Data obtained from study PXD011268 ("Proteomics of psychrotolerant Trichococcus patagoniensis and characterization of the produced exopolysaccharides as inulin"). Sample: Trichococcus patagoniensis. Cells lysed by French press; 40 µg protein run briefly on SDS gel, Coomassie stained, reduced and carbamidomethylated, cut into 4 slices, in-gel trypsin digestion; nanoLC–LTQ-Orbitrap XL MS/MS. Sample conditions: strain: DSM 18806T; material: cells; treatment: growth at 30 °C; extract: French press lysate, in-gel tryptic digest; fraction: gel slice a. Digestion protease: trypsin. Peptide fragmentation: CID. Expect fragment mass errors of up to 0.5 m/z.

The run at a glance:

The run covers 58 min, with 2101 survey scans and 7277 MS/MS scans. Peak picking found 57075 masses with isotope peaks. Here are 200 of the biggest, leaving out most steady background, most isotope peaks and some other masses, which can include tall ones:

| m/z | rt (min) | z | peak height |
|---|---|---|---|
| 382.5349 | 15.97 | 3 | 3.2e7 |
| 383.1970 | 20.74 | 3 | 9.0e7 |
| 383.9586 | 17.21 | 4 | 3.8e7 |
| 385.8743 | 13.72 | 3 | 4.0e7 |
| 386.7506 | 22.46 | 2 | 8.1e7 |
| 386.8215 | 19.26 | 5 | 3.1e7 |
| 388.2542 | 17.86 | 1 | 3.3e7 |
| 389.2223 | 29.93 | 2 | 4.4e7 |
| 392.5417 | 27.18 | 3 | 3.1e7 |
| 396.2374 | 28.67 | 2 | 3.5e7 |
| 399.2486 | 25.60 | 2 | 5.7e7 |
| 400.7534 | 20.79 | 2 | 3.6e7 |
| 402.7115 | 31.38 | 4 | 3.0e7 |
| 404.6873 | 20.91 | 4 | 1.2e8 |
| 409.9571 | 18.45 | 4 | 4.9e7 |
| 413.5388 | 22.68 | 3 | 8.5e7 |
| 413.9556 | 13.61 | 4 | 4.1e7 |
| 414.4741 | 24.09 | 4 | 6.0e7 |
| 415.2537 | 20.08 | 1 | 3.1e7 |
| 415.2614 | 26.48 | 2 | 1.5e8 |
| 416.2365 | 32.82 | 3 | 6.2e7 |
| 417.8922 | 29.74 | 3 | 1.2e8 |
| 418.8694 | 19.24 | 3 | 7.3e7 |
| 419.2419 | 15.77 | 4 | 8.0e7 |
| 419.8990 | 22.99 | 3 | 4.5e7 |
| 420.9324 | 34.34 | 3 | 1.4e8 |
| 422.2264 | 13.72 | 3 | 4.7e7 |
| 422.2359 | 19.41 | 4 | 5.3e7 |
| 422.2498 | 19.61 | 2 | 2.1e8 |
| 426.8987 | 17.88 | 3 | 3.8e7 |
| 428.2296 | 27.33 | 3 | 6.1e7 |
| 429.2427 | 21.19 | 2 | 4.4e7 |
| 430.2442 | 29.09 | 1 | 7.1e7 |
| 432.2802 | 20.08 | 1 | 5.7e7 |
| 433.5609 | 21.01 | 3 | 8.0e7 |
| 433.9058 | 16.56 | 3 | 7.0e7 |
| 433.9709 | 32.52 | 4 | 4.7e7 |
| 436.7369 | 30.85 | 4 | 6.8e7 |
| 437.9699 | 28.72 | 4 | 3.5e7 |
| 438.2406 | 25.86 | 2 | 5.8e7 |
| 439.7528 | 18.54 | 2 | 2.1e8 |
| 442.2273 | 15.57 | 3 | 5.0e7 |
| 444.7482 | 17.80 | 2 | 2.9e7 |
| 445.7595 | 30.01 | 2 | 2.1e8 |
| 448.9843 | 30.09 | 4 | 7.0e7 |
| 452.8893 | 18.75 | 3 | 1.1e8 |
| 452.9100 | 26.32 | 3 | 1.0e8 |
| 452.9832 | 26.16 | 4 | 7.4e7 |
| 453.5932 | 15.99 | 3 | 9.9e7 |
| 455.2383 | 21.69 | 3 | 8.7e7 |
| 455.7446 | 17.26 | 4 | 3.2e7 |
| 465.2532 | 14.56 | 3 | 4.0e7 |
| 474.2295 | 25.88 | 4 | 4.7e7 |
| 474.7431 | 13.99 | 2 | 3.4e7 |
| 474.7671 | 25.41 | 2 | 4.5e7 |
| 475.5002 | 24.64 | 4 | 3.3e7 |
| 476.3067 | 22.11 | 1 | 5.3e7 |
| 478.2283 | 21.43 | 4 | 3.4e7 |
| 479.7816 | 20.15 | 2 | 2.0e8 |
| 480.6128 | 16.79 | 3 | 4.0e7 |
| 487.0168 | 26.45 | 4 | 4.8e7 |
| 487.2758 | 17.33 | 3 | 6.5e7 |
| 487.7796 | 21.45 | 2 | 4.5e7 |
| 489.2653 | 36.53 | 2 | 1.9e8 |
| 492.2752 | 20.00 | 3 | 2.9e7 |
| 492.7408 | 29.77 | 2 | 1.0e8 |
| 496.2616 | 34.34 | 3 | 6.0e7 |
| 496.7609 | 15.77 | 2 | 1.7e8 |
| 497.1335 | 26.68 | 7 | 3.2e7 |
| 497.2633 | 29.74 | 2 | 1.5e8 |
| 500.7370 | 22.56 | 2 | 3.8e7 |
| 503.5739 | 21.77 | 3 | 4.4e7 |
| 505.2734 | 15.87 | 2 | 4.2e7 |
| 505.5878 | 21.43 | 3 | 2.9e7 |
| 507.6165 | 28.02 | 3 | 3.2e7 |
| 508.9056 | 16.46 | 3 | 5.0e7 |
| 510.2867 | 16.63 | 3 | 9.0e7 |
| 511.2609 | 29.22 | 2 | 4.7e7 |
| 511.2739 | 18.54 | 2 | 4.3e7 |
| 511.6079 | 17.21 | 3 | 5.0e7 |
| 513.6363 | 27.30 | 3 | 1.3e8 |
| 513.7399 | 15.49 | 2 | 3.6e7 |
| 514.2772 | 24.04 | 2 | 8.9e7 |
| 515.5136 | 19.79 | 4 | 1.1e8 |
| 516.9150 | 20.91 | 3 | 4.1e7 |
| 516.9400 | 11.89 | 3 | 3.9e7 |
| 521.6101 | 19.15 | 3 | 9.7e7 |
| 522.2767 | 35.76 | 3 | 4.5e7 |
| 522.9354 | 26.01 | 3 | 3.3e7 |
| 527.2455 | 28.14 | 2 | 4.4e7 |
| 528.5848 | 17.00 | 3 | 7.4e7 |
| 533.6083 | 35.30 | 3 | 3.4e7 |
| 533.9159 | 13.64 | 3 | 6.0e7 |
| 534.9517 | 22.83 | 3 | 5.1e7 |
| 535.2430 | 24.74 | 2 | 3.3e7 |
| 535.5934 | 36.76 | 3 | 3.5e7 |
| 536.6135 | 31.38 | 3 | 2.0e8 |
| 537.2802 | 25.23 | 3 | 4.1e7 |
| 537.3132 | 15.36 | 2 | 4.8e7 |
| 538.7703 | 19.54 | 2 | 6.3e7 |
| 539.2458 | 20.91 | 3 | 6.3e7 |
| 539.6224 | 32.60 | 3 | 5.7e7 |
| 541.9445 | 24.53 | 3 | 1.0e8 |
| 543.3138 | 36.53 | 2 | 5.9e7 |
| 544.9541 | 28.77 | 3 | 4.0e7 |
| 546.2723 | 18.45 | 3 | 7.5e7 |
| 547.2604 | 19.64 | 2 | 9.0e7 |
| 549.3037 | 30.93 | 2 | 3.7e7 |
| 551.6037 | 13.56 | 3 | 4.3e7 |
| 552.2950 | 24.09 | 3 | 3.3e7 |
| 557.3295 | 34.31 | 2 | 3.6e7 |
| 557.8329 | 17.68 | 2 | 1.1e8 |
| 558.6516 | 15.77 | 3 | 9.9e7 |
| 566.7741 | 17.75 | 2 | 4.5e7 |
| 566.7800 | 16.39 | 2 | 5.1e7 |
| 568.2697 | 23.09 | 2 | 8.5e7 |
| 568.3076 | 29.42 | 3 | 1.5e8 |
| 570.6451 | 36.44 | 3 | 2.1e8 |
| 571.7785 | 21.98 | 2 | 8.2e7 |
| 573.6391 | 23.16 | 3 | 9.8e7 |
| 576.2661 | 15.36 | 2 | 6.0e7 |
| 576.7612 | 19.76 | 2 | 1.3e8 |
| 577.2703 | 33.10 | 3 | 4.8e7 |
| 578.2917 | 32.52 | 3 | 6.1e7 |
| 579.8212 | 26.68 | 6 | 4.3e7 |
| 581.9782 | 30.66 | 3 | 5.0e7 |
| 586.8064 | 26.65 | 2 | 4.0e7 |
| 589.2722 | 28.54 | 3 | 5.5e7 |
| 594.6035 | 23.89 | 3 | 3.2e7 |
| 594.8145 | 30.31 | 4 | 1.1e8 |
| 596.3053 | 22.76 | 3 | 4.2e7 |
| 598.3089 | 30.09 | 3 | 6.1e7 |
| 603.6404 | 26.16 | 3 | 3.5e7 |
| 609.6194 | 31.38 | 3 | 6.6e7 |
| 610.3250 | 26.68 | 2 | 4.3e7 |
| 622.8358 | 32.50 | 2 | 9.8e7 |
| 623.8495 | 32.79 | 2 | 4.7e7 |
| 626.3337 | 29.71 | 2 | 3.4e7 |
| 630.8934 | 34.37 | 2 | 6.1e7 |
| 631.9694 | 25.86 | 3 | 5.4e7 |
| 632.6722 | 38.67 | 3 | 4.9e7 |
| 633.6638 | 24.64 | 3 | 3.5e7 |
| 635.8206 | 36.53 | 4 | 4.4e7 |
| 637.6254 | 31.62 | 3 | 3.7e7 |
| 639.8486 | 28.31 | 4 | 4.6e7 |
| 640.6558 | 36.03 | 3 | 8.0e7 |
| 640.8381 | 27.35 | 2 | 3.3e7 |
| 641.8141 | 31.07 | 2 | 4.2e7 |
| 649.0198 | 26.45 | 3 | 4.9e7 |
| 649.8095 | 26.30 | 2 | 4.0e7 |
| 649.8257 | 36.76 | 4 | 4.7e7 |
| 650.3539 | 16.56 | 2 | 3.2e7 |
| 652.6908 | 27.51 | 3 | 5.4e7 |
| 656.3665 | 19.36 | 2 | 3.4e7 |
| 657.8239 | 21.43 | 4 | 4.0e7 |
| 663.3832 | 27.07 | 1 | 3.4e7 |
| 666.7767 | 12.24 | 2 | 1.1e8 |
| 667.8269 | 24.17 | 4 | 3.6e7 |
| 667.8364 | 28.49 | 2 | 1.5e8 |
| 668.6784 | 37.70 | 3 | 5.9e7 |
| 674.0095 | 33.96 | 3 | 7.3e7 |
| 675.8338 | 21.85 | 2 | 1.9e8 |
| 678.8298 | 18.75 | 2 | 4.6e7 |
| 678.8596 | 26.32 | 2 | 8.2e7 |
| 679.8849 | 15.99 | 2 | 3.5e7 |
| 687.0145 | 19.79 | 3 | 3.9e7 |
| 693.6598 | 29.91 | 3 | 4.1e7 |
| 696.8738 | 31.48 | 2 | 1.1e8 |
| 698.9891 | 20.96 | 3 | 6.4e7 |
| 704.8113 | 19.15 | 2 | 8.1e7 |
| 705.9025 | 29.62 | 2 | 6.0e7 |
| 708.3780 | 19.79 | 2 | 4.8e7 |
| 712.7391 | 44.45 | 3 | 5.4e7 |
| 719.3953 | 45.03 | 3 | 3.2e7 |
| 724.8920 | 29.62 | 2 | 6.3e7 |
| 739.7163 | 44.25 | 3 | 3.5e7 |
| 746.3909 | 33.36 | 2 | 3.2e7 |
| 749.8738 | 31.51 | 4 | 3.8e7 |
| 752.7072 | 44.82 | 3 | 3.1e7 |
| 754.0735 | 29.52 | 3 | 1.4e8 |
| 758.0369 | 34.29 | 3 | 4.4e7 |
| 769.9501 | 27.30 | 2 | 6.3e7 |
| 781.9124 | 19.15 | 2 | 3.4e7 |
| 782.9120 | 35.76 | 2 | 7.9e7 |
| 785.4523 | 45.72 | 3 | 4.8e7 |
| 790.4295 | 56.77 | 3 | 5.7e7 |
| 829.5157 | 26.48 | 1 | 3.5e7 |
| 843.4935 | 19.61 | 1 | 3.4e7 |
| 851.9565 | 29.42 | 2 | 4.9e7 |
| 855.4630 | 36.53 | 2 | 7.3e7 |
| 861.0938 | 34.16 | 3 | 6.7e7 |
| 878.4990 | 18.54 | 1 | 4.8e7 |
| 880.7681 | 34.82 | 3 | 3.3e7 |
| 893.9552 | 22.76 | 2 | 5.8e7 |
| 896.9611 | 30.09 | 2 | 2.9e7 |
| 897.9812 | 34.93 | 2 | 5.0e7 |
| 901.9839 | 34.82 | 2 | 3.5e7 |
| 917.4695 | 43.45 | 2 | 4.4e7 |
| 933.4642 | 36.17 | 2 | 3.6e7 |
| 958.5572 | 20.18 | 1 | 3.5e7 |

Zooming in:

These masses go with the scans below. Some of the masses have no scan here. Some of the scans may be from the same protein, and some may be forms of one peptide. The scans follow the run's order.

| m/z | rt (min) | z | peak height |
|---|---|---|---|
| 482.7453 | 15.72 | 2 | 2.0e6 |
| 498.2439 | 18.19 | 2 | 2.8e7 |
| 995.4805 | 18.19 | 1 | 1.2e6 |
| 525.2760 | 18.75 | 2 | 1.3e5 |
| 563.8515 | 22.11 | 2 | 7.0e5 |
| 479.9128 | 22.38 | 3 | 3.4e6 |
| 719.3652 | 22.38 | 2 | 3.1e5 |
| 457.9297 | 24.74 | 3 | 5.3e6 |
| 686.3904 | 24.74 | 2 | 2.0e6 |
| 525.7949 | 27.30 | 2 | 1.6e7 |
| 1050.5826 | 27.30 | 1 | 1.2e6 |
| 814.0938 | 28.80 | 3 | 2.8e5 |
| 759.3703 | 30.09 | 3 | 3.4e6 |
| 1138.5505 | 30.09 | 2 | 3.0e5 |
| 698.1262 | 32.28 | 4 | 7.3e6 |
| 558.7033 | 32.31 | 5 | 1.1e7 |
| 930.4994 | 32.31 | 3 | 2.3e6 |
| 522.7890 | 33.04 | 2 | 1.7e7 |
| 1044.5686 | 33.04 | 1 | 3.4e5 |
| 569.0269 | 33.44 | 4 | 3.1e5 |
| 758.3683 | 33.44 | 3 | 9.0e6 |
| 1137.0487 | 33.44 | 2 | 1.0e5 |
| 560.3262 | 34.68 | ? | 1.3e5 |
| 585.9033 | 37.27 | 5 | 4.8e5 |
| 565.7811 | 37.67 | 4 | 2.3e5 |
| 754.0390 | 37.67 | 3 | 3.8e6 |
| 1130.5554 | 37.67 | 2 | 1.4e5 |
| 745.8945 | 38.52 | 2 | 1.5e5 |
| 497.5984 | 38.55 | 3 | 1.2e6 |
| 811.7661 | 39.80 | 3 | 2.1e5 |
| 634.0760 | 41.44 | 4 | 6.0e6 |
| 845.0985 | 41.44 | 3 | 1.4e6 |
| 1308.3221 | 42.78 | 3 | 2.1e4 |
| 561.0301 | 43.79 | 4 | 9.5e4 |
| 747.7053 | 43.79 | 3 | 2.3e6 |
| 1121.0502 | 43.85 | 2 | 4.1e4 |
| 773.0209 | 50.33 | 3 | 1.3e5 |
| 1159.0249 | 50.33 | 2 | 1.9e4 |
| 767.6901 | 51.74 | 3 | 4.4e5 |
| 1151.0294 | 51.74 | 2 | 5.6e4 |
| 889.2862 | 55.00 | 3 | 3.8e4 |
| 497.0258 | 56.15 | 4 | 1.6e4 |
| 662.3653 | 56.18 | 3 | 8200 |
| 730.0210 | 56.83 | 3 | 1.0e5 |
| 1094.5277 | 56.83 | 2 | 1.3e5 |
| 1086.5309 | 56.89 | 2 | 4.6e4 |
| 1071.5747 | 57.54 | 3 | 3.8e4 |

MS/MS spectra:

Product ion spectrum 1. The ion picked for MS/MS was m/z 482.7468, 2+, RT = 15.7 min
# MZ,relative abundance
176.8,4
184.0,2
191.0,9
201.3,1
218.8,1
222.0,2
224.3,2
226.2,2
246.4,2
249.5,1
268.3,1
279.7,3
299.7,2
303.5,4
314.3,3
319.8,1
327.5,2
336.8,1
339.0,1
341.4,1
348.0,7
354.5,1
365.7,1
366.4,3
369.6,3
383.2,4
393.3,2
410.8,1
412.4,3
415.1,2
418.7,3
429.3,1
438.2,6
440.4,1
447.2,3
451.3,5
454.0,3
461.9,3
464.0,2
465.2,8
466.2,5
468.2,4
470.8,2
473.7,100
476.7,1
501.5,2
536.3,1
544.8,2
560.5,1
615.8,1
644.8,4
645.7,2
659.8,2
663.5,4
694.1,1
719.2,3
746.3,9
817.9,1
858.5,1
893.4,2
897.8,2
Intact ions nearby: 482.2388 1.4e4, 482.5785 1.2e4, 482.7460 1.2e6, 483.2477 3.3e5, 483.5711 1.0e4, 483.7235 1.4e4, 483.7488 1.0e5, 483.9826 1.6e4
Leading candidate: AFTENVGAR
ID confidence: 0.95
Peak assignments: y7+ (746.3); y8+ (893.4); y8++ (447.2); b7+ (719.2); a2+ (191.0); p-H2O++ (473.7)

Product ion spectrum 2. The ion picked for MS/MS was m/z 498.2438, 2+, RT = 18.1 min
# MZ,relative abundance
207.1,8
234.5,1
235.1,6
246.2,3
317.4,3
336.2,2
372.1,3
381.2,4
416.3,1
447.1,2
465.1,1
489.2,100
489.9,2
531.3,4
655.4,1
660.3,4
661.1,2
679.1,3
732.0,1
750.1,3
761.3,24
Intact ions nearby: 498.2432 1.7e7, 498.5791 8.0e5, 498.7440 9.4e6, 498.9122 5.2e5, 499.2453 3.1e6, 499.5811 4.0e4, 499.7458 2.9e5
Leading candidate: SFTEDVAAR
ID confidence: 0.99
Peak assignments: y2+ (246.2); y3+ (317.4); y5+ (531.3); y6+ (660.3); y7+ (761.3); y7++ (381.2); b2+ (235.1); b3+ (336.2); b6+ (679.1); b7+ (750.1); a2+ (207.1); p-H2O++ (489.2)

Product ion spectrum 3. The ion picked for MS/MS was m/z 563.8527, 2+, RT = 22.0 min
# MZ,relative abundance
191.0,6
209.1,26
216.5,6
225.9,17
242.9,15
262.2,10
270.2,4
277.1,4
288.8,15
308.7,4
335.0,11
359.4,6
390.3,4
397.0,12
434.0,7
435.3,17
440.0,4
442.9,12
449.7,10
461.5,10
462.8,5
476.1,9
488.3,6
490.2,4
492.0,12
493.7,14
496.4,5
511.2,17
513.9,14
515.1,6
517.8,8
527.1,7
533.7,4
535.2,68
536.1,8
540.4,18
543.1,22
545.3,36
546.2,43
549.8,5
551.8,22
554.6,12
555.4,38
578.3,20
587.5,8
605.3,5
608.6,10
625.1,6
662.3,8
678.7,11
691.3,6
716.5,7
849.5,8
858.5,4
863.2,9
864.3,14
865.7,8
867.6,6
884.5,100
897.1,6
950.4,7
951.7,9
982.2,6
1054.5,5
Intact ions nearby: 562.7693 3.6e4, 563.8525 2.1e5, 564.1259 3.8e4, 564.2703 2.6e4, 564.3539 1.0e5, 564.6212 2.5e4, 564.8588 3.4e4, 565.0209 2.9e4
Leading candidate: NKPTVLVLSR
ID confidence: 0.80
Not ruled out: another sequence or form - 0.20
Peak assignments: y2+ (262.2); y5+ (587.5); y8+ (884.5); y8++ (442.9); b2+ (242.9); b5+ (540.4); b8+ (865.7); y8-NH3+ (867.6); b2-NH3+ (225.9)

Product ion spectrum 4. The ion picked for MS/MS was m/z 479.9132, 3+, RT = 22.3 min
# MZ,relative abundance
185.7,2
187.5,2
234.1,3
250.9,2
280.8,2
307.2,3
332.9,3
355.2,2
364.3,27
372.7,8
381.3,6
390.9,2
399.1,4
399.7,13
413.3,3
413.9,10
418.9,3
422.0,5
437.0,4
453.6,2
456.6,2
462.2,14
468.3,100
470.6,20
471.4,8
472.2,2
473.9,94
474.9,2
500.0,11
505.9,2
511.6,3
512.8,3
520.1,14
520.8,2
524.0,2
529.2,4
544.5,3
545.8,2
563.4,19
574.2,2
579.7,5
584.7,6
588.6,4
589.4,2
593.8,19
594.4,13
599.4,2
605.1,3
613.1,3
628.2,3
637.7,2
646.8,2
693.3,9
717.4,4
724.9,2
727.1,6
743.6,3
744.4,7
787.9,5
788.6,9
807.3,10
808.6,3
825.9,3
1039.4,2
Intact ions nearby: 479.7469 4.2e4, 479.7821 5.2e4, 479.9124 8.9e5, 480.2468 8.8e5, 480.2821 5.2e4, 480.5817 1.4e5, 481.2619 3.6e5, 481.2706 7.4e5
Leading candidate: EGGHHLNVNVFSK
ID confidence: 0.99
Peak assignments: y2+ (234.1); y5+ (594.4); y6+ (693.3); y7+ (807.3); b8-H2O++ (413.9); b11-H2O++ (593.8); y3-NH3+ or b7-H2O++ (364.3); p-H2O+++ (473.9)

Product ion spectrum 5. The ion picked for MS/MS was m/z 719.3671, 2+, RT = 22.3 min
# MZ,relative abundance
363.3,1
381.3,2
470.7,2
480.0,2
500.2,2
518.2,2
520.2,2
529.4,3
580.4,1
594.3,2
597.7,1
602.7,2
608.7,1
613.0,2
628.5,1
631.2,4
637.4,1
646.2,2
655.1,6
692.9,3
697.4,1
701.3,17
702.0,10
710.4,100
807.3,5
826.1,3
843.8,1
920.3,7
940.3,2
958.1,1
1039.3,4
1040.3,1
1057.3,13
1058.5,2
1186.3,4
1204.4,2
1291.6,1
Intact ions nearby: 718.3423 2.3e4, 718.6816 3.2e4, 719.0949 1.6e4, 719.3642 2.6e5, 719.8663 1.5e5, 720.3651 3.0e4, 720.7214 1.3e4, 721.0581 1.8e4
Leading candidate: EGGHHLNVNVFSK
ID confidence: 0.99
Peak assignments: y7+ (807.3); y8+ (920.3); y12++ (655.1); b5+ (518.2); b6+ (631.2); b11+ (1204.4); b5-H2O+ (500.2); b6-H2O+ (613.0); b8-H2O+ (826.1); b11-H2O+ (1186.3); y9+ or b10+ (1057.3); p-H2O++ (710.4)

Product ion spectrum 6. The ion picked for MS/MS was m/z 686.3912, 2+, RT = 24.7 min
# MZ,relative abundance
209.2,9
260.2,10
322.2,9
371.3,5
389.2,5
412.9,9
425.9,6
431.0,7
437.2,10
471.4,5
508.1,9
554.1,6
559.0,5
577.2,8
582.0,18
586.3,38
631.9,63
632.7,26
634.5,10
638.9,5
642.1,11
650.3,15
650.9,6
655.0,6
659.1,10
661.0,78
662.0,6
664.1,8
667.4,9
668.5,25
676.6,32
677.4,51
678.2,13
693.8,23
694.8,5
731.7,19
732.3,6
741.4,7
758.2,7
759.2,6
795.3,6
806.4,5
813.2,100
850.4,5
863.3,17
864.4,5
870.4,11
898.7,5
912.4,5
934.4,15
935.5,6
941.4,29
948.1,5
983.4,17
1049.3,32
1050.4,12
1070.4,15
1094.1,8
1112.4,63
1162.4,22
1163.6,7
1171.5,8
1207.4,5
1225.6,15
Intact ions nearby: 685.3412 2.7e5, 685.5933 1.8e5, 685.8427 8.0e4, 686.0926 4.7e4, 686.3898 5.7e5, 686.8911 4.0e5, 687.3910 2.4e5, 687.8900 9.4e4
Leading candidate: AETEKPTLIEIK
ID confidence: 0.99
Peak assignments: y3+ (389.2); y7+ (813.2); y8+ (941.4); y8++ (471.4); y9+ (1070.4); y10+ (1171.5); y10++ (586.3); y11++ (650.9); b4+ (431.0); b5+ (559.0); b8+ (870.4); b9+ (983.4); b10+ (1112.4); b11+ (1225.6); y7-H2O+ (795.3); b4-H2O+ (412.9); b11-H2O+ (1207.4); p-H2O++ (677.4)

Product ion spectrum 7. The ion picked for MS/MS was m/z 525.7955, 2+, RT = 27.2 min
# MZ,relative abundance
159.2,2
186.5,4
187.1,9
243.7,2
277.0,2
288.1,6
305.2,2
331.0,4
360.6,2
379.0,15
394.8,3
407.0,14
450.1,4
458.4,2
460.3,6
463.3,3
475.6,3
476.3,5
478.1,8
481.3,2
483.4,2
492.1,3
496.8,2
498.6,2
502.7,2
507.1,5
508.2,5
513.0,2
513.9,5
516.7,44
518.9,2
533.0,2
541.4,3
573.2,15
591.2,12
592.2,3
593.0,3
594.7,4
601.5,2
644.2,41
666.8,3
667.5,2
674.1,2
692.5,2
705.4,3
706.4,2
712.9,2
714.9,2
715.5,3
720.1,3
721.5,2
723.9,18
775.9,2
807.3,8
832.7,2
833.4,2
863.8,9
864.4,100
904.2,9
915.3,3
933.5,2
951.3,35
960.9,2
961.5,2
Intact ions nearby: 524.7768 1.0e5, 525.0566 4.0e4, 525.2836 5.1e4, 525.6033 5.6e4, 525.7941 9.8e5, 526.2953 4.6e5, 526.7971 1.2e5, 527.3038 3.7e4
Leading candidate: VSGYALELAK
ID confidence: 0.99
Peak assignments: y3+ (331.0); y4+ (460.3); y5+ (573.2); y6+ (644.2); y7+ (807.3); y8+ (864.4); y9+ (951.3); y9++ (476.3); b2+ (187.1); b4+ (407.0); b5+ (478.1); b6+ (591.2); b7+ (720.1); b8+ (833.4); b9+ (904.2); y9-H2O+ (933.5); a4+ (379.0); a5+ (450.1); p-H2O++ (516.7); b6+ M+1 (592.2)

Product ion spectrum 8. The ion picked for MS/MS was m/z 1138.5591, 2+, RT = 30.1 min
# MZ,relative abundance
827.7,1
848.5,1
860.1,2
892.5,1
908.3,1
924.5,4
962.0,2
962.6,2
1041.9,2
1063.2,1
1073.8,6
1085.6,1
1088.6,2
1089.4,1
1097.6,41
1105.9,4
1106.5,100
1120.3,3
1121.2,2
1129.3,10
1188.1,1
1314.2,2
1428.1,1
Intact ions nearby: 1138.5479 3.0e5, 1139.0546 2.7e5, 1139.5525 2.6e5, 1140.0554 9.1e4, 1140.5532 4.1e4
Leading candidate: EGLEEM[Oxidation]LRNPENYPQATIR
ID confidence: 0.90
Peak assignments: y7+ (848.5); y14++ (860.1); y15++ (924.5); b9+ (1088.6); p-H2O++ (1129.3); b9+ M+1 (1089.4)

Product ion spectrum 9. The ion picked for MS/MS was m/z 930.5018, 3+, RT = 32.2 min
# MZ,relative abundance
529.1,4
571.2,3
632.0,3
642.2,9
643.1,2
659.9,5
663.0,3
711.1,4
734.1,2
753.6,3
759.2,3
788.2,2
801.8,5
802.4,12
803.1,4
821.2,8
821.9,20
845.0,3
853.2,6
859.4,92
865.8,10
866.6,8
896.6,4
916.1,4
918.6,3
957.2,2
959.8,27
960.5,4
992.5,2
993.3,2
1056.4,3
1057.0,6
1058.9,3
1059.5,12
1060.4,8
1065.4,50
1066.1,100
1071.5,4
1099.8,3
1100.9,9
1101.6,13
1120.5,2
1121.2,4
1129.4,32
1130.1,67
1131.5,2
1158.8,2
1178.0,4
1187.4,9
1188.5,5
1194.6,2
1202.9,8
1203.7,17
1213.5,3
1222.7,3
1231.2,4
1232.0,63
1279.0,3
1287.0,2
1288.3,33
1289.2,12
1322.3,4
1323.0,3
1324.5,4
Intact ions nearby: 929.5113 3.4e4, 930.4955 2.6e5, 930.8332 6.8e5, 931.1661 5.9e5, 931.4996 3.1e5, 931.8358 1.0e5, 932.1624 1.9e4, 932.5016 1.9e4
Leading candidate: TIIGFGAPDAGTHKVHGAPLGAEGVAFAK
ID confidence: 0.99
Peak assignments: y11+ (1059.5); y13+ (1187.4); y14+ (1324.5); y20++ (959.8); y22++ (1065.4); y23++ (1100.9); y24++ (1129.4); y25++ (1202.9); y26++ (1232.0); y27++ (1288.3); y27+++ (859.4); b16++ (801.8); b18++ (865.8); b7-H2O+ (642.2); b7-H2O+ M+1 (643.1); y11+ M+1 (1060.4); y13+ M+1 (1188.5)

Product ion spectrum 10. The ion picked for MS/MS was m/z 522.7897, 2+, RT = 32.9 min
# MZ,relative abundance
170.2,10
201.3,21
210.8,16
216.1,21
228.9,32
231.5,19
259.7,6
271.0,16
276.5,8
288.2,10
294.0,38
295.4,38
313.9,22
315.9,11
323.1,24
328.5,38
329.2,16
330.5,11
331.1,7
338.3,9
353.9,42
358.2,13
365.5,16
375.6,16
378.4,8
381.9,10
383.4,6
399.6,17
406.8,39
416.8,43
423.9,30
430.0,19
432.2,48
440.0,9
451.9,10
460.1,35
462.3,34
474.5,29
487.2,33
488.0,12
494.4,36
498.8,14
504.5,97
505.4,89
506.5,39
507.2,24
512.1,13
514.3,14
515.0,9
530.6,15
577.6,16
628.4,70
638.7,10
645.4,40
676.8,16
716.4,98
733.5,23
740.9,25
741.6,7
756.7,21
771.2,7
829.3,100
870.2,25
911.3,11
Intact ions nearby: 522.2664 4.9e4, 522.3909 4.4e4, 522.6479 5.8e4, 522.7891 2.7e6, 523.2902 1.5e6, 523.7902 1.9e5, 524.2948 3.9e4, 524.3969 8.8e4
Leading candidate: SQIADLLER
ID confidence: 0.99
Peak assignments: y5+ (645.4); y5++ (323.1); y6+ (716.4); y7+ (829.3); b2+ (216.1); b6+ (628.4); b7+ (741.6); b8+ (870.2)

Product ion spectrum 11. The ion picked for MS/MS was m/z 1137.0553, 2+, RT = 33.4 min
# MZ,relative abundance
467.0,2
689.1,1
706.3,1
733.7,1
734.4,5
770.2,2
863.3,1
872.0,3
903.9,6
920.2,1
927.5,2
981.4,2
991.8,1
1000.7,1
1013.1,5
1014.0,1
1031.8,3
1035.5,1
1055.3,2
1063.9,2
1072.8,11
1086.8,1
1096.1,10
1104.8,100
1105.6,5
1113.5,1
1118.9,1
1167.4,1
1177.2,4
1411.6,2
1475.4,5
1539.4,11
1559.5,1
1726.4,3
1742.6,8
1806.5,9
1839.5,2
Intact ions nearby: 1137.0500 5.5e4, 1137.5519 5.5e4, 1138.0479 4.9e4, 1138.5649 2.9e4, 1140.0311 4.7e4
Leading candidate: ANSGHPGLPM[Oxidation]GAAPM[Oxidation]AYALWTK
ID confidence: 0.90
Peak assignments: y9+ (1096.1); y10+ (1167.4); y14+ (1539.4); y17+ (1806.5); y17++ (903.9); b5+ (467.0); b13+ (1177.2); b18+ (1726.4); b19+ (1839.5); b20++ (1013.1); y8-H2O+ (981.4); b16-NH3+ (1475.4)

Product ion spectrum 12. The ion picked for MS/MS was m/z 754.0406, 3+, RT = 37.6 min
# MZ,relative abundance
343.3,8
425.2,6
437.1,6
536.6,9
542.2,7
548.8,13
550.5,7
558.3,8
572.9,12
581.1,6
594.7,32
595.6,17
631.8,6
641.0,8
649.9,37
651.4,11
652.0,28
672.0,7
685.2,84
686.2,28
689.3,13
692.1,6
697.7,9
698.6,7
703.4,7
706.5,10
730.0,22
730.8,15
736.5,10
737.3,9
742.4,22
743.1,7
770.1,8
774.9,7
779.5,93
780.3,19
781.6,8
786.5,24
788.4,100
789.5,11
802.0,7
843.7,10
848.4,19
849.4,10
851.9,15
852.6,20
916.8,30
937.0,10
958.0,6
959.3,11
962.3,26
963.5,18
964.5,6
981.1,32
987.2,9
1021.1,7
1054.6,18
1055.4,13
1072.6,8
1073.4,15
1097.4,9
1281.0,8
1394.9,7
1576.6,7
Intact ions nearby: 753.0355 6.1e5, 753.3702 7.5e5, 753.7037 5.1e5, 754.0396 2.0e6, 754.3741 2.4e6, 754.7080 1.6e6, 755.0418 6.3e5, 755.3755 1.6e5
Compared with scan 8, this peptide measures about 16.00 Da lighter. Recurring here: scan 8's y7+. Moved by the same mass, divided by the ion's charge: that scan's b9+ to 1072.6, y14++ to 851.9, y15++ to 916.8.
Leading candidate: EGLEEMLRNPENYPQATIR
ID confidence: 0.99
Peak assignments: y6+ (685.2); y6++ (343.3); y7+ (848.4); y8+ (962.3); y10++ (594.7); y11++ (652.0); y12++ (730.0); y13++ (786.5); y14++ (851.9); y15++ (916.8); y16++ (981.1); y17+++ (692.1); b5+ (558.3); b6+ (689.3); b9+ (1072.6); b9++ (536.6); b11++ (649.9); b13++ (788.4); b17++ (987.2); y9-H2O+ (1073.4); b12-H2O++ (697.7); b13-H2O++ (779.5); y6+ M+1 (686.2); y7+ M+1 (849.4)

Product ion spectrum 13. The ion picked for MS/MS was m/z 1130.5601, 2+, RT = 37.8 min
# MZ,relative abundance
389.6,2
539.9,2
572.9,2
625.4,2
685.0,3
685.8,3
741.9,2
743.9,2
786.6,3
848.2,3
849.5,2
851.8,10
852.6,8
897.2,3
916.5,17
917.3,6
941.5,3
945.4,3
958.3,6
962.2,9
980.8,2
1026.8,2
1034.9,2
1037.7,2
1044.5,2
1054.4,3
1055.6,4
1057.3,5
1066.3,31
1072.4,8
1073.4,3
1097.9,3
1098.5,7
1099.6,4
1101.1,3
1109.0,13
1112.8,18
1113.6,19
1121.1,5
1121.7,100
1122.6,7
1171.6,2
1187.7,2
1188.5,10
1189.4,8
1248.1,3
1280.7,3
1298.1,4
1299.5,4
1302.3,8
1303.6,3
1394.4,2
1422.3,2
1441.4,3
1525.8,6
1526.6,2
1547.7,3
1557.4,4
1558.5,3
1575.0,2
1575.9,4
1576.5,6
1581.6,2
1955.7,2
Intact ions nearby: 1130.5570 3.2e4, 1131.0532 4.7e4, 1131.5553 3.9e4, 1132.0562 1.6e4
The same neutral mass as scan 12, at another charge and at about the same time. Recurring here: scan 12's b9+, y7+, y8+, y14++, y15++ and y16++.
Leading candidate: EGLEEMLRNPENYPQATIR
ID confidence: 0.99
Peak assignments: y7+ (848.2); y8+ (962.2); y10+ (1188.5); y11+ (1302.3); y14++ (851.8); y15++ (916.5); y16++ (980.8); y18++ (1066.3); b8+ (958.3); b9+ (1072.4); y8-NH3+ (945.4); b5-H2O+ (539.9); b8-NH3+ (941.5); b9-H2O+ (1054.4); b12-H2O+ (1394.4); b13-H2O+ (1557.4); b17-NH3+ (1955.7); p-H2O++ (1121.7); y10+ M+1 (1189.4)

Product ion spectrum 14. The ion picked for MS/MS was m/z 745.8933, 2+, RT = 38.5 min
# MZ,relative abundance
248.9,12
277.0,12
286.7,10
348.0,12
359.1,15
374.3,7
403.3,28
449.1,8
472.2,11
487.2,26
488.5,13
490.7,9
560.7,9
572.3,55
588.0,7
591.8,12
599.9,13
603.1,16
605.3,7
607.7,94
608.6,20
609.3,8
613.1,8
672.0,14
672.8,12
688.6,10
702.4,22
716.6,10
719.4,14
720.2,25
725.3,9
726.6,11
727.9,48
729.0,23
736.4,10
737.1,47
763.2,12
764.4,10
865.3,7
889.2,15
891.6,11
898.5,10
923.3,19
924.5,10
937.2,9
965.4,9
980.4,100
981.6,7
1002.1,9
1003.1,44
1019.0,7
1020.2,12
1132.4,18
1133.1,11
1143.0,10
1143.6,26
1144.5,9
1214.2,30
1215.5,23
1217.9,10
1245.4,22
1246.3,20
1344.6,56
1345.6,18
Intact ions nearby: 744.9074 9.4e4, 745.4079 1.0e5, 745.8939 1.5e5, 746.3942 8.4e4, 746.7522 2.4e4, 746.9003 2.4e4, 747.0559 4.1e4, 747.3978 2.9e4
Leading candidate: FEAYGWQHILVK
ID confidence: 0.99
Peak assignments: y3+ (359.1); y4+ (472.2); y5+ (609.3); y7+ (923.3); y8+ (980.4); y8++ (490.7); y9+ (1143.6); y9++ (572.3); y10+ (1214.2); y10++ (607.7); b2+ (277.0); b3+ (348.0); b8+ (1019.0); b9+ (1132.4); b10+ (1245.4); b11+ (1344.6); y6-NH3+ (720.2); b7-NH3+ (865.3); a2+ (248.9); b11++ or y11++ (672.8); y7+ M+1 (924.5); y8+ M+1 (981.6); y9+ M+1 (1144.5); b10+ M+1 (1246.3); b11+ M+1 (1345.6)

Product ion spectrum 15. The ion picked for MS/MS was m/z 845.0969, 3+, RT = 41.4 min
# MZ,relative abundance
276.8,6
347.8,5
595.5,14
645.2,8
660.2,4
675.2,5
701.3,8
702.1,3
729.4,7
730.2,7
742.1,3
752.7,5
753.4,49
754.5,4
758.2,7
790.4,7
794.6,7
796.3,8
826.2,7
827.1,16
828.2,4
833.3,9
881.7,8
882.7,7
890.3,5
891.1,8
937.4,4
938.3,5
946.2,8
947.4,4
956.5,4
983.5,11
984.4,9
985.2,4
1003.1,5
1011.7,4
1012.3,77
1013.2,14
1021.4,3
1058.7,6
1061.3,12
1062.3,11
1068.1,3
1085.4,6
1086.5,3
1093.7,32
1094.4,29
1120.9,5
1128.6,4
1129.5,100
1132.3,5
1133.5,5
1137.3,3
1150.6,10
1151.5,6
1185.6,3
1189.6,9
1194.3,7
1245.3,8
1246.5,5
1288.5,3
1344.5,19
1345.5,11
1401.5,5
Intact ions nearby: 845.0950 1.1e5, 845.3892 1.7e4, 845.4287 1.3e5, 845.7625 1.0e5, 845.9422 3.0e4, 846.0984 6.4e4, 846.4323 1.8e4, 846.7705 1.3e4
Compared with scan 14, this peptide measures about 1042.50 Da heavier. Shared peaks include that scan's b2+, b9+, b10+ and b11+. Moved by the same mass, divided by the ion's charge: that scan's y3+ to 1401.5 (y13+ here), y8++ to 1012.3 (y18++ here), y10++ to 1129.5 (y20++ here).
Leading candidate: FEAYGWQHILVKDGNDLEAISK
ID confidence: 0.99
Peak assignments: y6+ (660.2); y9+ (946.2); y10+ (1061.3); y11+ (1189.6); y11++ (595.5); y12+ (1288.5); y12++ (645.2); y13+ (1401.5); y13++ (701.3); y15++ (826.2); y16++ (890.3); y17++ (983.5); y18++ (1012.3); y20++ (1129.5); y20+++ (753.4); b2+ (276.8); b9+ (1132.3); b10+ (1245.3); b11+ (1344.5); b16++ (937.4); b19++ (1094.4); b20++ (1150.6); y21+++ or b21+++ (796.3); y9+ M+1 (947.4); y10+ M+1 (1062.3); b9+ M+1 (1133.5); b10+ M+1 (1246.5); b11+ M+1 (1345.5)

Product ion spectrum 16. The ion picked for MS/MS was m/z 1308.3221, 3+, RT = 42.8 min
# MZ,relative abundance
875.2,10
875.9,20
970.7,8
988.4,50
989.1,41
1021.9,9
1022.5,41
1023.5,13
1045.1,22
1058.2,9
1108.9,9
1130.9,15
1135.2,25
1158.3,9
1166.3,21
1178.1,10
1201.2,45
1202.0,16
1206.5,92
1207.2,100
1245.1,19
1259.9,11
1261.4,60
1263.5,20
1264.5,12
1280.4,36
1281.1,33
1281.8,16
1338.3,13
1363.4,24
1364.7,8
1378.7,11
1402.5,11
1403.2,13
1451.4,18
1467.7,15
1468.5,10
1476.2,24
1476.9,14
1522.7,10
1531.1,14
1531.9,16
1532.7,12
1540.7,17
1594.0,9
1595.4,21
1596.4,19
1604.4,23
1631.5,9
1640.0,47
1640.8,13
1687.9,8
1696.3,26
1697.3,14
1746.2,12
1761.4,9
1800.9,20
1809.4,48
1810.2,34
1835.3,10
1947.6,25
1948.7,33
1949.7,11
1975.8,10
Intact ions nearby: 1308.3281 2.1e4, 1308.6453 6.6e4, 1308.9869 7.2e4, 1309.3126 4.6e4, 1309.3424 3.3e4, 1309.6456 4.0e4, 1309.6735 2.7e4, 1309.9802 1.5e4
Leading candidate: AAYPELAQQFEDASANKLPEGWQDKLPTYEVGSAAK
ID confidence: 0.99
Peak assignments: y11+ (1135.2); y12+ (1263.5); y13+ (1378.7); y16++ (875.2); y18+ (1975.8); y18++ (988.4); y19++ (1045.1); y20++ (1108.9); y21++ (1166.3); y22++ (1201.2); y23++ (1245.1); y24++ (1280.4); y25++ (1338.3); y26++ (1402.5); y27++ (1476.2); y29++ (1604.4); y30++ (1640.0); y33++ (1809.4); y33+++ (1206.5); b12+ (1363.4); b18+ (1947.6); b26++ (1451.4); b29++ (1631.5); b31++ (1746.2); y10+ or b19++ (1022.5); y31++ or b30++ (1696.3); y12+ M+1 (1264.5); b18+ M+1 (1948.7)

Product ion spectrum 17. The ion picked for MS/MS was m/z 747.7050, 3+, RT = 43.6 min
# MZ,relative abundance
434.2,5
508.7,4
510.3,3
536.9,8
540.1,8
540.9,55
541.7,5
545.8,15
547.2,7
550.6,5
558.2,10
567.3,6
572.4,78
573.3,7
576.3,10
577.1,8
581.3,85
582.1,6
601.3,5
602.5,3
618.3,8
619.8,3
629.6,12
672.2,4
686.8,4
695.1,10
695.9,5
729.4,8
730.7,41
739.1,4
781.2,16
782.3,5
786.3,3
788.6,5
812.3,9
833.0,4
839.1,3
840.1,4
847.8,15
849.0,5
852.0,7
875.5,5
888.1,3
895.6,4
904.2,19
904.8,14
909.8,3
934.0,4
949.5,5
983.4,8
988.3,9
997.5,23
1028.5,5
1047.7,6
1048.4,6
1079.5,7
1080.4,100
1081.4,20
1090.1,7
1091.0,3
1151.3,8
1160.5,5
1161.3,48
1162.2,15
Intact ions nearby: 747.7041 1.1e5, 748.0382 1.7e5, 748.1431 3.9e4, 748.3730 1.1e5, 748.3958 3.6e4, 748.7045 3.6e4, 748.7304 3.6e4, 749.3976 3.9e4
Leading candidate: ANSGHPGLPMGAAPMAYALWTK
ID confidence: 0.99
Peak assignments: y3+ (434.2); y4+ (547.2); y5+ (618.3); y6+ (781.2); y8+ (983.4); y9+ (1080.4); y9++ (540.9); y10+ (1151.3); y10++ (576.3); y20++ (1028.5); b11++ (510.3); b12++ (545.8); b13+ (1161.3); b13++ (581.3); b14++ (629.6); b15++ (695.1); b16++ (730.7); b17++ (812.3); b18++ (847.8); b19++ (904.2); b20++ (997.5); b20-H2O++ (988.3); y6+ M+1 (782.3); y9+ M+1 (1081.4); b13+ M+1 (1162.2)

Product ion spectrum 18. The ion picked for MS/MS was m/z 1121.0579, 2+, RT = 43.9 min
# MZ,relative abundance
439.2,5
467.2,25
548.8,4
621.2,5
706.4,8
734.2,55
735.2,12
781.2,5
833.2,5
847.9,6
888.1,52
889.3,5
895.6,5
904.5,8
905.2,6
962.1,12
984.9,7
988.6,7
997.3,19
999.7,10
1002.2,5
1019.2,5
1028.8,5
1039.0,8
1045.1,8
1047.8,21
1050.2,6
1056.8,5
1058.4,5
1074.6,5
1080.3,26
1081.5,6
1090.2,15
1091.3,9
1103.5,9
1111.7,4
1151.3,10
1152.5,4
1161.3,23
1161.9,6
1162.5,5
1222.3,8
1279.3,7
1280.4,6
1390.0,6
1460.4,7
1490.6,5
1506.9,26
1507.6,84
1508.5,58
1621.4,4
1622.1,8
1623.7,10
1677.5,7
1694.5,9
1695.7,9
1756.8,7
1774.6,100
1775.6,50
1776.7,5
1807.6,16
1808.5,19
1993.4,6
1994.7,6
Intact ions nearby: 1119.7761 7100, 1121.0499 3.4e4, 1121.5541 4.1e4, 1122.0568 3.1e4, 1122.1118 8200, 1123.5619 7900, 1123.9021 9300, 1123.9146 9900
The same neutral mass as scan 17, in a different charge state and at about the same time. Shared peaks include scan 17's b13+, b20++, y6+, y9+ and y10+.
Leading candidate: ANSGHPGLPMGAAPMAYALWTK
ID confidence: 0.99
Peak assignments: y6+ (781.2); y9+ (1080.3); y10+ (1151.3); y11+ (1222.3); y12+ (1279.3); y14+ (1507.6); y17+ (1774.6); y17++ (888.1); y19++ (984.9); b5+ (467.2); b7+ (621.2); b8+ (734.2); b10+ (962.1); b11+ (1019.2); b12+ (1090.2); b13+ (1161.3); b16+ (1460.4); b17+ (1623.7); b18+ (1694.5); b19+ (1807.6); b20++ (997.3); b21++ (1047.8); y14-NH3+ (1490.6); y17-H2O+ (1756.8); b11-NH3+ (1002.2); b8+ M+1 (735.2); y9+ M+1 (1081.5); b12+ M+1 (1091.3); y10+ M+1 (1152.5); y12+ M+1 (1280.4); y14+ M+1 (1508.5); y17+ M+1 (1775.6); b19+ M+1 (1808.5)

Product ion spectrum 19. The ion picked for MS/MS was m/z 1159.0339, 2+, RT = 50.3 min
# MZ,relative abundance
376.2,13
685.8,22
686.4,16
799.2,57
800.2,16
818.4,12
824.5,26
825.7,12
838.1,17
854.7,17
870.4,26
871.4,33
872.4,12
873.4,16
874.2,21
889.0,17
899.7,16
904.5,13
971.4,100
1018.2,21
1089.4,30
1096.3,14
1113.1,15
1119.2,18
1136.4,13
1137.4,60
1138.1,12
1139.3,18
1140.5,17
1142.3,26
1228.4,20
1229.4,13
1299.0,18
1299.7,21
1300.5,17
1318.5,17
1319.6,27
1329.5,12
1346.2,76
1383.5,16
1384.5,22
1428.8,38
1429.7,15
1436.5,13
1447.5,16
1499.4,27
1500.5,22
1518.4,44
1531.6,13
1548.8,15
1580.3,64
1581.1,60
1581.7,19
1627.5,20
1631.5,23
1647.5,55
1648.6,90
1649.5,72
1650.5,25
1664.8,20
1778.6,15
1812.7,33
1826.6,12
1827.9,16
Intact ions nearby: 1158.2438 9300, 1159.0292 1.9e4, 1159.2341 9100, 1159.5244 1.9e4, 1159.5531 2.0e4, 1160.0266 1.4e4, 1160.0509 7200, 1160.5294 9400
Leading candidate: M[Oxidation]VEEGQQAEAAWTALFNDYK
ID confidence: 0.99
Peak assignments: y6+ (799.2); y7+ (870.4); y10+ (1228.4); y11+ (1299.7); y12+ (1428.8); y13+ (1499.4); y14+ (1627.5); y16+ (1812.7); b3+ (376.2); b7+ (818.4); b8+ (889.0); b9+ (1018.2); b10+ (1089.4); b12+ (1346.2); b13+ (1447.5); b14+ (1518.4); b15+ (1631.5); b16+ (1778.6); y9-H2O+ (1139.3); b8-H2O+ (871.4); b11-H2O+ (1142.3); y8+ or y17++ (971.4); b8-H2O+ M+1 (872.4); y10+ M+1 (1229.4); y11+ M+1 (1300.5); y12+ M+1 (1429.7)

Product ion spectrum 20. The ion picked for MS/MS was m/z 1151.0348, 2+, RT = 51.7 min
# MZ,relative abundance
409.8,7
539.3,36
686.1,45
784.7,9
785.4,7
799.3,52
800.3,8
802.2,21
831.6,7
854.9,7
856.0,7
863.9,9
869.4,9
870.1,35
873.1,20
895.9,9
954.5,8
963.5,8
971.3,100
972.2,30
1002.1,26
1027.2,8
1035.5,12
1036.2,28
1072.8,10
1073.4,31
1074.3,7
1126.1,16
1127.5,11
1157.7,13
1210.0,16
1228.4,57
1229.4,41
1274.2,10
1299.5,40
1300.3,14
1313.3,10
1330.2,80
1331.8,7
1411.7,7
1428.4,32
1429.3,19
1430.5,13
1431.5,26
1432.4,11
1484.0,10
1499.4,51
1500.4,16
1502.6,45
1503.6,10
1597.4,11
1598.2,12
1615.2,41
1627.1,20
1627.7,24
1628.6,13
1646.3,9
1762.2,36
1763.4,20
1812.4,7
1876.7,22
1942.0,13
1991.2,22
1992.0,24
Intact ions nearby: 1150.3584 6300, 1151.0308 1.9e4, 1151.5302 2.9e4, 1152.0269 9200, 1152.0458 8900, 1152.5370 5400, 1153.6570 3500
Relative to scan 19, the neutral mass is about 16.00 Da lighter. Shared peaks include scan 19's y6+, y7+, y10+, y11+, y12+, y13+ and y14+. Moved by the same mass: scan 19's b7+ to 802.2, b8+ to 873.1, b9+ to 1002.1, b10+ to 1073.4, b12+ to 1330.2.
Leading candidate: MVEEGQQAEAAWTALFNDYK
ID confidence: 0.99
Peak assignments: y4+ (539.3); y5+ (686.1); y6+ (799.3); y7+ (870.1); y8+ (971.3); y9+ (1157.7); y10+ (1228.4); y11+ (1299.5); y12+ (1428.4); y13+ (1499.4); y14+ (1627.7); y18++ (1036.2); b7+ (802.2); b8+ (873.1); b9+ (1002.1); b10+ (1073.4); b12+ (1330.2); b13+ (1431.5); b14+ (1502.6); b17+ (1876.7); y8-NH3+ (954.5); y12-NH3+ (1411.7); y15-H2O++ (869.4); b7-NH3+ (785.4); b12-NH3+ (1313.3); b15-H2O+ (1597.4); y6+ M+1 (800.3); y8+ M+1 (972.2); b10+ M+1 (1074.3); y10+ M+1 (1229.4); y11+ M+1 (1300.3); y12+ M+1 (1429.3); b13+ M+1 (1432.4); y13+ M+1 (1500.4); b14+ M+1 (1503.6); y14+ M+1 (1628.6)

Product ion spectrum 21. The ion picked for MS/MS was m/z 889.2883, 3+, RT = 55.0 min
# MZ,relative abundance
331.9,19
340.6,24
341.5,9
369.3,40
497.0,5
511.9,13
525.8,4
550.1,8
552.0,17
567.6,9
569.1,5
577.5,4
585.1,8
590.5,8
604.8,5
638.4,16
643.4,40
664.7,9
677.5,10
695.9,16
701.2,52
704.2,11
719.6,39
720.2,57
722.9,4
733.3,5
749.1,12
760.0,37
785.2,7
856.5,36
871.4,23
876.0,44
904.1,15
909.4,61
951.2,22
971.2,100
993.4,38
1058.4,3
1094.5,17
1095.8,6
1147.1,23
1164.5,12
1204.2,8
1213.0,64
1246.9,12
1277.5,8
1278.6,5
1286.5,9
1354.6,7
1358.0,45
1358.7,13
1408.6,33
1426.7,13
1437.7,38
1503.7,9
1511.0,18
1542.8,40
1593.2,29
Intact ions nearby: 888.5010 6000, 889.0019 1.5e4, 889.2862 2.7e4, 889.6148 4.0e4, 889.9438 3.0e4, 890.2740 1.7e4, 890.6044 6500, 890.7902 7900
Leading candidate: not identified

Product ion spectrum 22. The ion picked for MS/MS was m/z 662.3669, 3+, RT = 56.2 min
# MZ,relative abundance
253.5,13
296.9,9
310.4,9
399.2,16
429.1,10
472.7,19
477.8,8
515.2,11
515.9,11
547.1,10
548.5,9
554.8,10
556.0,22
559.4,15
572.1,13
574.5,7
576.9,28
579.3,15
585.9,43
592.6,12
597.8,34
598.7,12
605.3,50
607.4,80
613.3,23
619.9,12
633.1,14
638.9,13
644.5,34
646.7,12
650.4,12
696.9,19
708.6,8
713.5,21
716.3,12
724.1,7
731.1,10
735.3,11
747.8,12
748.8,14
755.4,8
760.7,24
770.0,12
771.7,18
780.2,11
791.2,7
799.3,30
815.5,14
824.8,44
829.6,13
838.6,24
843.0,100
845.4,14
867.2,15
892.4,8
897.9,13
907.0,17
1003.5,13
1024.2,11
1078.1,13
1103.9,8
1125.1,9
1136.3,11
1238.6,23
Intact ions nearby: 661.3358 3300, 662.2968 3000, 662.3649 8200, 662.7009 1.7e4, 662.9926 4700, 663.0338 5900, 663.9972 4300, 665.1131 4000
Leading candidate: ATKSQIADLLERVIHGSF
ID confidence: 0.99
Peak assignments: y8++ (472.7); y13++ (735.3); y14++ (799.3); y15++ (843.0); y16++ (907.0); y16+++ (605.3); y17+++ (638.9); b13++ (713.5); b14++ (770.0); b15++ (838.6); b16++ (867.2); b17+++ (607.4); y14-NH3++ (791.2); b15-H2O++ (829.6); b11-H2O++ or y10-H2O++ (576.9); y10++ or b11++ (585.9); y7+ or b8+ (815.5)

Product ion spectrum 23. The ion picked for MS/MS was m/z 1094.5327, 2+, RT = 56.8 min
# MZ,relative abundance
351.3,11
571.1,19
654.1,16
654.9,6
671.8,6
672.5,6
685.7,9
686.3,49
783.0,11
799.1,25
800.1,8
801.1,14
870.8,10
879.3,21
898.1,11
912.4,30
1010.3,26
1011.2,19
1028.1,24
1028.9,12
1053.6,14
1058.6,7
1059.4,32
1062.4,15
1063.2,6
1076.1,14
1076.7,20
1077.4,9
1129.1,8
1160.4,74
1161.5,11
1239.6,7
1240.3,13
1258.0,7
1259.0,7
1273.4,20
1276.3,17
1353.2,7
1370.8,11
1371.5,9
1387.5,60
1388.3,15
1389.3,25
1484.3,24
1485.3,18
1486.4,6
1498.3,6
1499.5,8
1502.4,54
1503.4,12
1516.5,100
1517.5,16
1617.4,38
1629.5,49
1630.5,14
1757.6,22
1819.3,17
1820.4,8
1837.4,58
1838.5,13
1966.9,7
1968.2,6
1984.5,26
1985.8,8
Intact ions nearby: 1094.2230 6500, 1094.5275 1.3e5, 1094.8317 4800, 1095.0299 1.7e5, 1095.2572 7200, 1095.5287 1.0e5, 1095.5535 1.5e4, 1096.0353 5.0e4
Leading candidate: ESDVQIENLTM[Oxidation]LLDGYFGK
ID confidence: 0.99
Peak assignments: y5+ (571.1); y6+ (686.3); y7+ (799.1); y8+ (912.4); y9+ (1059.4); y10+ (1160.4); y11+ (1273.4); y12+ (1387.5); y13+ (1516.5); y14+ (1629.5); y15+ (1757.6); y15++ (879.3); b7+ (801.1); b9+ (1028.1); b10+ (1129.1); b11+ (1276.3); b12+ (1389.3); b13+ (1502.4); b14+ (1617.4); b16+ (1837.4); b17+ (1984.5); y13-H2O+ (1498.3); y13-NH3+ (1499.5); b6-H2O+ (654.1); b7-H2O+ (783.0); b8-NH3+ (898.1); b9-H2O+ (1010.3); b12-H2O+ (1371.5); y7+ M+1 (800.1); b9+ M+1 (1028.9); y10+ M+1 (1161.5); y12+ M+1 (1388.3); b13+ M+1 (1503.4); y13+ M+1 (1517.5); y14+ M+1 (1630.5); b16+ M+1 (1838.5)

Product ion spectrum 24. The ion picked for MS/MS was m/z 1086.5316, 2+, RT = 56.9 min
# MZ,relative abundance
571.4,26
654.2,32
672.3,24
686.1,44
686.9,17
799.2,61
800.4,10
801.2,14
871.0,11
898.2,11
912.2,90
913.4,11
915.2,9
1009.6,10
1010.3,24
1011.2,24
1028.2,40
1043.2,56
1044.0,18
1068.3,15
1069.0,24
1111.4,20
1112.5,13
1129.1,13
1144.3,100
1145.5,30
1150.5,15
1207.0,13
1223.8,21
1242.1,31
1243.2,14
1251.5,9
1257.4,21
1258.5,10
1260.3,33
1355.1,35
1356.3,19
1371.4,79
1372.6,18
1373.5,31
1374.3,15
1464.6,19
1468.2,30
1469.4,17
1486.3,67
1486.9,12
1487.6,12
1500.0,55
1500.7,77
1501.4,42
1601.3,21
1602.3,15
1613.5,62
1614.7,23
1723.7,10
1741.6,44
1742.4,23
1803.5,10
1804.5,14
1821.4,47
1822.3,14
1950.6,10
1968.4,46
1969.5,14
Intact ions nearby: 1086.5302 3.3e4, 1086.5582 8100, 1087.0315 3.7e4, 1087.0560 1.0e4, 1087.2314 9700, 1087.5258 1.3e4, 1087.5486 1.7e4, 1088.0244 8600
Compared with scan 23, the neutral mass is about 16.00 Da lighter. The peaks in common include scan 23's b7+, b9+, b10+, y6+, y7+ and y8+. Shifted by that mass: that scan's b11+ to 1260.3, b12+ to 1373.5, b13+ to 1486.3, b14+ to 1601.3, b16+ to 1821.4.
Leading candidate: ESDVQIENLTMLLDGYFGK
ID confidence: 0.99
Peak assignments: y6+ (686.1); y7+ (799.2); y8+ (912.2); y9+ (1043.2); y10+ (1144.3); y11+ (1257.4); y12+ (1371.4); y13+ (1500.7); y14+ (1613.5); y15+ (1741.6); b6+ (672.3); b7+ (801.2); b8+ (915.2); b9+ (1028.2); b10+ (1129.1); b11+ (1260.3); b12+ (1373.5); b13+ (1486.3); b14+ (1601.3); b16+ (1821.4); y15-H2O+ (1723.7); b8-NH3+ (898.2); b9-H2O+ (1010.3); b9-NH3+ (1011.2); b10-H2O+ (1111.4); b16-H2O+ (1803.5); b16-NH3+ (1804.5); b17-H2O+ (1950.6); y6+ M+1 (686.9); y7+ M+1 (800.4); y9+ M+1 (1044.0); b10-H2O+ M+1 (1112.5); y11+ M+1 (1258.5); b12+ M+1 (1374.3); b14+ M+1 (1602.3); y14+ M+1 (1614.7); y15+ M+1 (1742.4); b16+ M+1 (1822.3)

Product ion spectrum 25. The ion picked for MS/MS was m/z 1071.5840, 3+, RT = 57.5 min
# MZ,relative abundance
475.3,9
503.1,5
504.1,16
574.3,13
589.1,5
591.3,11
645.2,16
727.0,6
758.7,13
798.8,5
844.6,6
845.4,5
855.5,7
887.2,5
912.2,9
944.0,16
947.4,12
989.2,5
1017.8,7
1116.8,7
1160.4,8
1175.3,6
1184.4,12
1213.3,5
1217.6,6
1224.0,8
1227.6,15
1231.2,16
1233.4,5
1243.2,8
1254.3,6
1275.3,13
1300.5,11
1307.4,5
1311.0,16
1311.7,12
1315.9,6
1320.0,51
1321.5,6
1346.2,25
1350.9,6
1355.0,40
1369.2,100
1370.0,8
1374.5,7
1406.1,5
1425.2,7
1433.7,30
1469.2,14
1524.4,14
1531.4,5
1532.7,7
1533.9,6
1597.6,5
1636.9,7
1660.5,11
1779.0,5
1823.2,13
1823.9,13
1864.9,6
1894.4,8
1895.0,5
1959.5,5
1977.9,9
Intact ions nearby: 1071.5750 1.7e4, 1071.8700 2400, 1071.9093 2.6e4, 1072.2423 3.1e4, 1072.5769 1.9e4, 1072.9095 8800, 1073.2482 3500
Leading candidate: GAYVLSPQQGETPVGILIATGSEVSLAVEAQK
ID confidence: 0.90
Peak assignments: y4+ (475.3); y5+ (574.3); y6+ (645.2); y11+ (1160.4); y12+ (1217.6); y26++ (1311.7); y27++ (1355.0); b5+ (504.1); b6+ (591.3); b16+ (1597.6); b18+ (1823.9); b18++ (912.2); b19+ (1895.0); b24++ (1184.4); b27++ (1320.0); b28++ (1369.2); y25-H2O++ (1254.3); y27-H2O++ (1346.2); b20-H2O+ (1977.9); b21-H2O++ (1017.8); b29-H2O++ (1425.2); y13-H2O+ or a13+ (1300.5)

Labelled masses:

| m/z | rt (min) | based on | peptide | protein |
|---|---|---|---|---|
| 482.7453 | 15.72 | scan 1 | AFTENVGAR | a variant or close relative of Transketolase (A0A2T5ID67) |
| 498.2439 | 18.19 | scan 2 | SFTEDVAAR | Transketolase (A0A2T5ID67) |
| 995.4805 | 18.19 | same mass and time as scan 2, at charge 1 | SFTEDVAAR | Transketolase (A0A2T5ID67) |
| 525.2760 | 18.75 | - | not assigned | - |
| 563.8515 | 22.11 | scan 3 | NKPTVLVLSR (uncertain) | a variant or close relative of Transketolase (A0A2T5ID67), if the peptide is right |
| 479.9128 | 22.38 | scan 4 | EGGHHLNVNVFSK | Formate acetyltransferase (A0A2T5IM95) |
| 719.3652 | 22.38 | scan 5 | EGGHHLNVNVFSK | Formate acetyltransferase (A0A2T5IM95) |
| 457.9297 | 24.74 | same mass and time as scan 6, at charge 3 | AETEKPTLIEIK | Transketolase (A0A2T5ID67) |
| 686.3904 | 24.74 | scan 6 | AETEKPTLIEIK | Transketolase (A0A2T5ID67) |
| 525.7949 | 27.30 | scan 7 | VSGYALELAK | Formate acetyltransferase (A0A2T5IM95) |
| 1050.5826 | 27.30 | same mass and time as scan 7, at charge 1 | VSGYALELAK | Formate acetyltransferase (A0A2T5IM95) |
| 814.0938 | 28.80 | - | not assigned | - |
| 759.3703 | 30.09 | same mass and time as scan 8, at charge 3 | EGLEEM[Oxidation]LRNPENYPQATIR | Formate acetyltransferase (A0A2T5IM95) |
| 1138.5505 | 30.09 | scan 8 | EGLEEM[Oxidation]LRNPENYPQATIR | Formate acetyltransferase (A0A2T5IM95) |
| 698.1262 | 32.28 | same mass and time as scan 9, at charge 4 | TIIGFGAPDAGTHKVHGAPLGAEGVAFAK | Transketolase (A0A2T5ID67) |
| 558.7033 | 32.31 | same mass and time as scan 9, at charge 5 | TIIGFGAPDAGTHKVHGAPLGAEGVAFAK | Transketolase (A0A2T5ID67) |
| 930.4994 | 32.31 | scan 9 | TIIGFGAPDAGTHKVHGAPLGAEGVAFAK | Transketolase (A0A2T5ID67) |
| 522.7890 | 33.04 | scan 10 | SQIADLLER | Formate acetyltransferase (A0A2T5IM95) |
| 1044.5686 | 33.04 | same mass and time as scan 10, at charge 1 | SQIADLLER | Formate acetyltransferase (A0A2T5IM95) |
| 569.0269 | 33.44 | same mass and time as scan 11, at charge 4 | ANSGHPGLPM[Oxidation]GAAPM[Oxidation]AYALWTK | Transketolase (A0A2T5ID67) |
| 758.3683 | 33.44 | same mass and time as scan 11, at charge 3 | ANSGHPGLPM[Oxidation]GAAPM[Oxidation]AYALWTK | Transketolase (A0A2T5ID67) |
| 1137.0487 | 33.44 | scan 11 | ANSGHPGLPM[Oxidation]GAAPM[Oxidation]AYALWTK | Transketolase (A0A2T5ID67) |
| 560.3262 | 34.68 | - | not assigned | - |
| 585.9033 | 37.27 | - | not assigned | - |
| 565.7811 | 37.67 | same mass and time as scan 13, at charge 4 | EGLEEMLRNPENYPQATIR | Formate acetyltransferase (A0A2T5IM95) |
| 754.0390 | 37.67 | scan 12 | EGLEEMLRNPENYPQATIR | Formate acetyltransferase (A0A2T5IM95) |
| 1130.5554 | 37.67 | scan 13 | EGLEEMLRNPENYPQATIR | Formate acetyltransferase (A0A2T5IM95) |
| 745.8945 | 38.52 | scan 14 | FEAYGWQHILVK | Transketolase (A0A2T5ID67) |
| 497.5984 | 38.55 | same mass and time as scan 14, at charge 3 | FEAYGWQHILVK | Transketolase (A0A2T5ID67) |
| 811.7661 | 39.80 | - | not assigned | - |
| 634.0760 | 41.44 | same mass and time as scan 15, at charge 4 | FEAYGWQHILVKDGNDLEAISK | Transketolase (A0A2T5ID67) |
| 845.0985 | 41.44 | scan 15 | FEAYGWQHILVKDGNDLEAISK | Transketolase (A0A2T5ID67) |
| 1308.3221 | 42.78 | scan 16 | AAYPELAQQFEDASANKLPEGWQDKLPTYEVGSAAK | Transketolase (A0A2T5ID67) |
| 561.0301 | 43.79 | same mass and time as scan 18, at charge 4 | ANSGHPGLPMGAAPMAYALWTK | Transketolase (A0A2T5ID67) |
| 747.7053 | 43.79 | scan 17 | ANSGHPGLPMGAAPMAYALWTK | Transketolase (A0A2T5ID67) |
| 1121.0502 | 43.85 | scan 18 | ANSGHPGLPMGAAPMAYALWTK | Transketolase (A0A2T5ID67) |
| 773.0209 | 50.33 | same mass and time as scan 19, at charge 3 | M[Oxidation]VEEGQQAEAAWTALFNDYK | Transketolase (A0A2T5ID67) |
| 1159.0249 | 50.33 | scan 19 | M[Oxidation]VEEGQQAEAAWTALFNDYK | Transketolase (A0A2T5ID67) |
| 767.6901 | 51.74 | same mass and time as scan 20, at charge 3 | MVEEGQQAEAAWTALFNDYK | Transketolase (A0A2T5ID67) |
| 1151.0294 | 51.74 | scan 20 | MVEEGQQAEAAWTALFNDYK | Transketolase (A0A2T5ID67) |
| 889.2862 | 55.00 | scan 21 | not assigned | - |
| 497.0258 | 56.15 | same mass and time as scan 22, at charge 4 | ATKSQIADLLERVIHGSF | Formate acetyltransferase (A0A2T5IM95) |
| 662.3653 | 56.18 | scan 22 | ATKSQIADLLERVIHGSF | Formate acetyltransferase (A0A2T5IM95) |
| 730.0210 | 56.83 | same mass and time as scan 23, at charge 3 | ESDVQIENLTM[Oxidation]LLDGYFGK | Formate acetyltransferase (A0A2T5IM95) |
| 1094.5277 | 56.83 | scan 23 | ESDVQIENLTM[Oxidation]LLDGYFGK | Formate acetyltransferase (A0A2T5IM95) |
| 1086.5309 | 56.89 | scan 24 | ESDVQIENLTMLLDGYFGK | Formate acetyltransferase (A0A2T5IM95) |
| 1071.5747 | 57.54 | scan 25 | GAYVLSPQQGETPVGILIATGSEVSLAVEAQK | Transketolase (A0A2T5ID67) |

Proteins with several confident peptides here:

- Scans 1, 2, 6, 9, 11, 14, 15, 16, 17, 18, 19, 20 and 25: 10 peptides of Transketolase (C8U37_12017, A0A2T5ID67) or of its close relatives. Scan 3 may belong here too.
- Scans 4, 5, 7, 8, 10, 12, 13, 22, 23 and 24: 6 peptides of Formate acetyltransferase (C8U37_10680, A0A2T5IM95). These scans cover residues 678-756 of its 756 residues.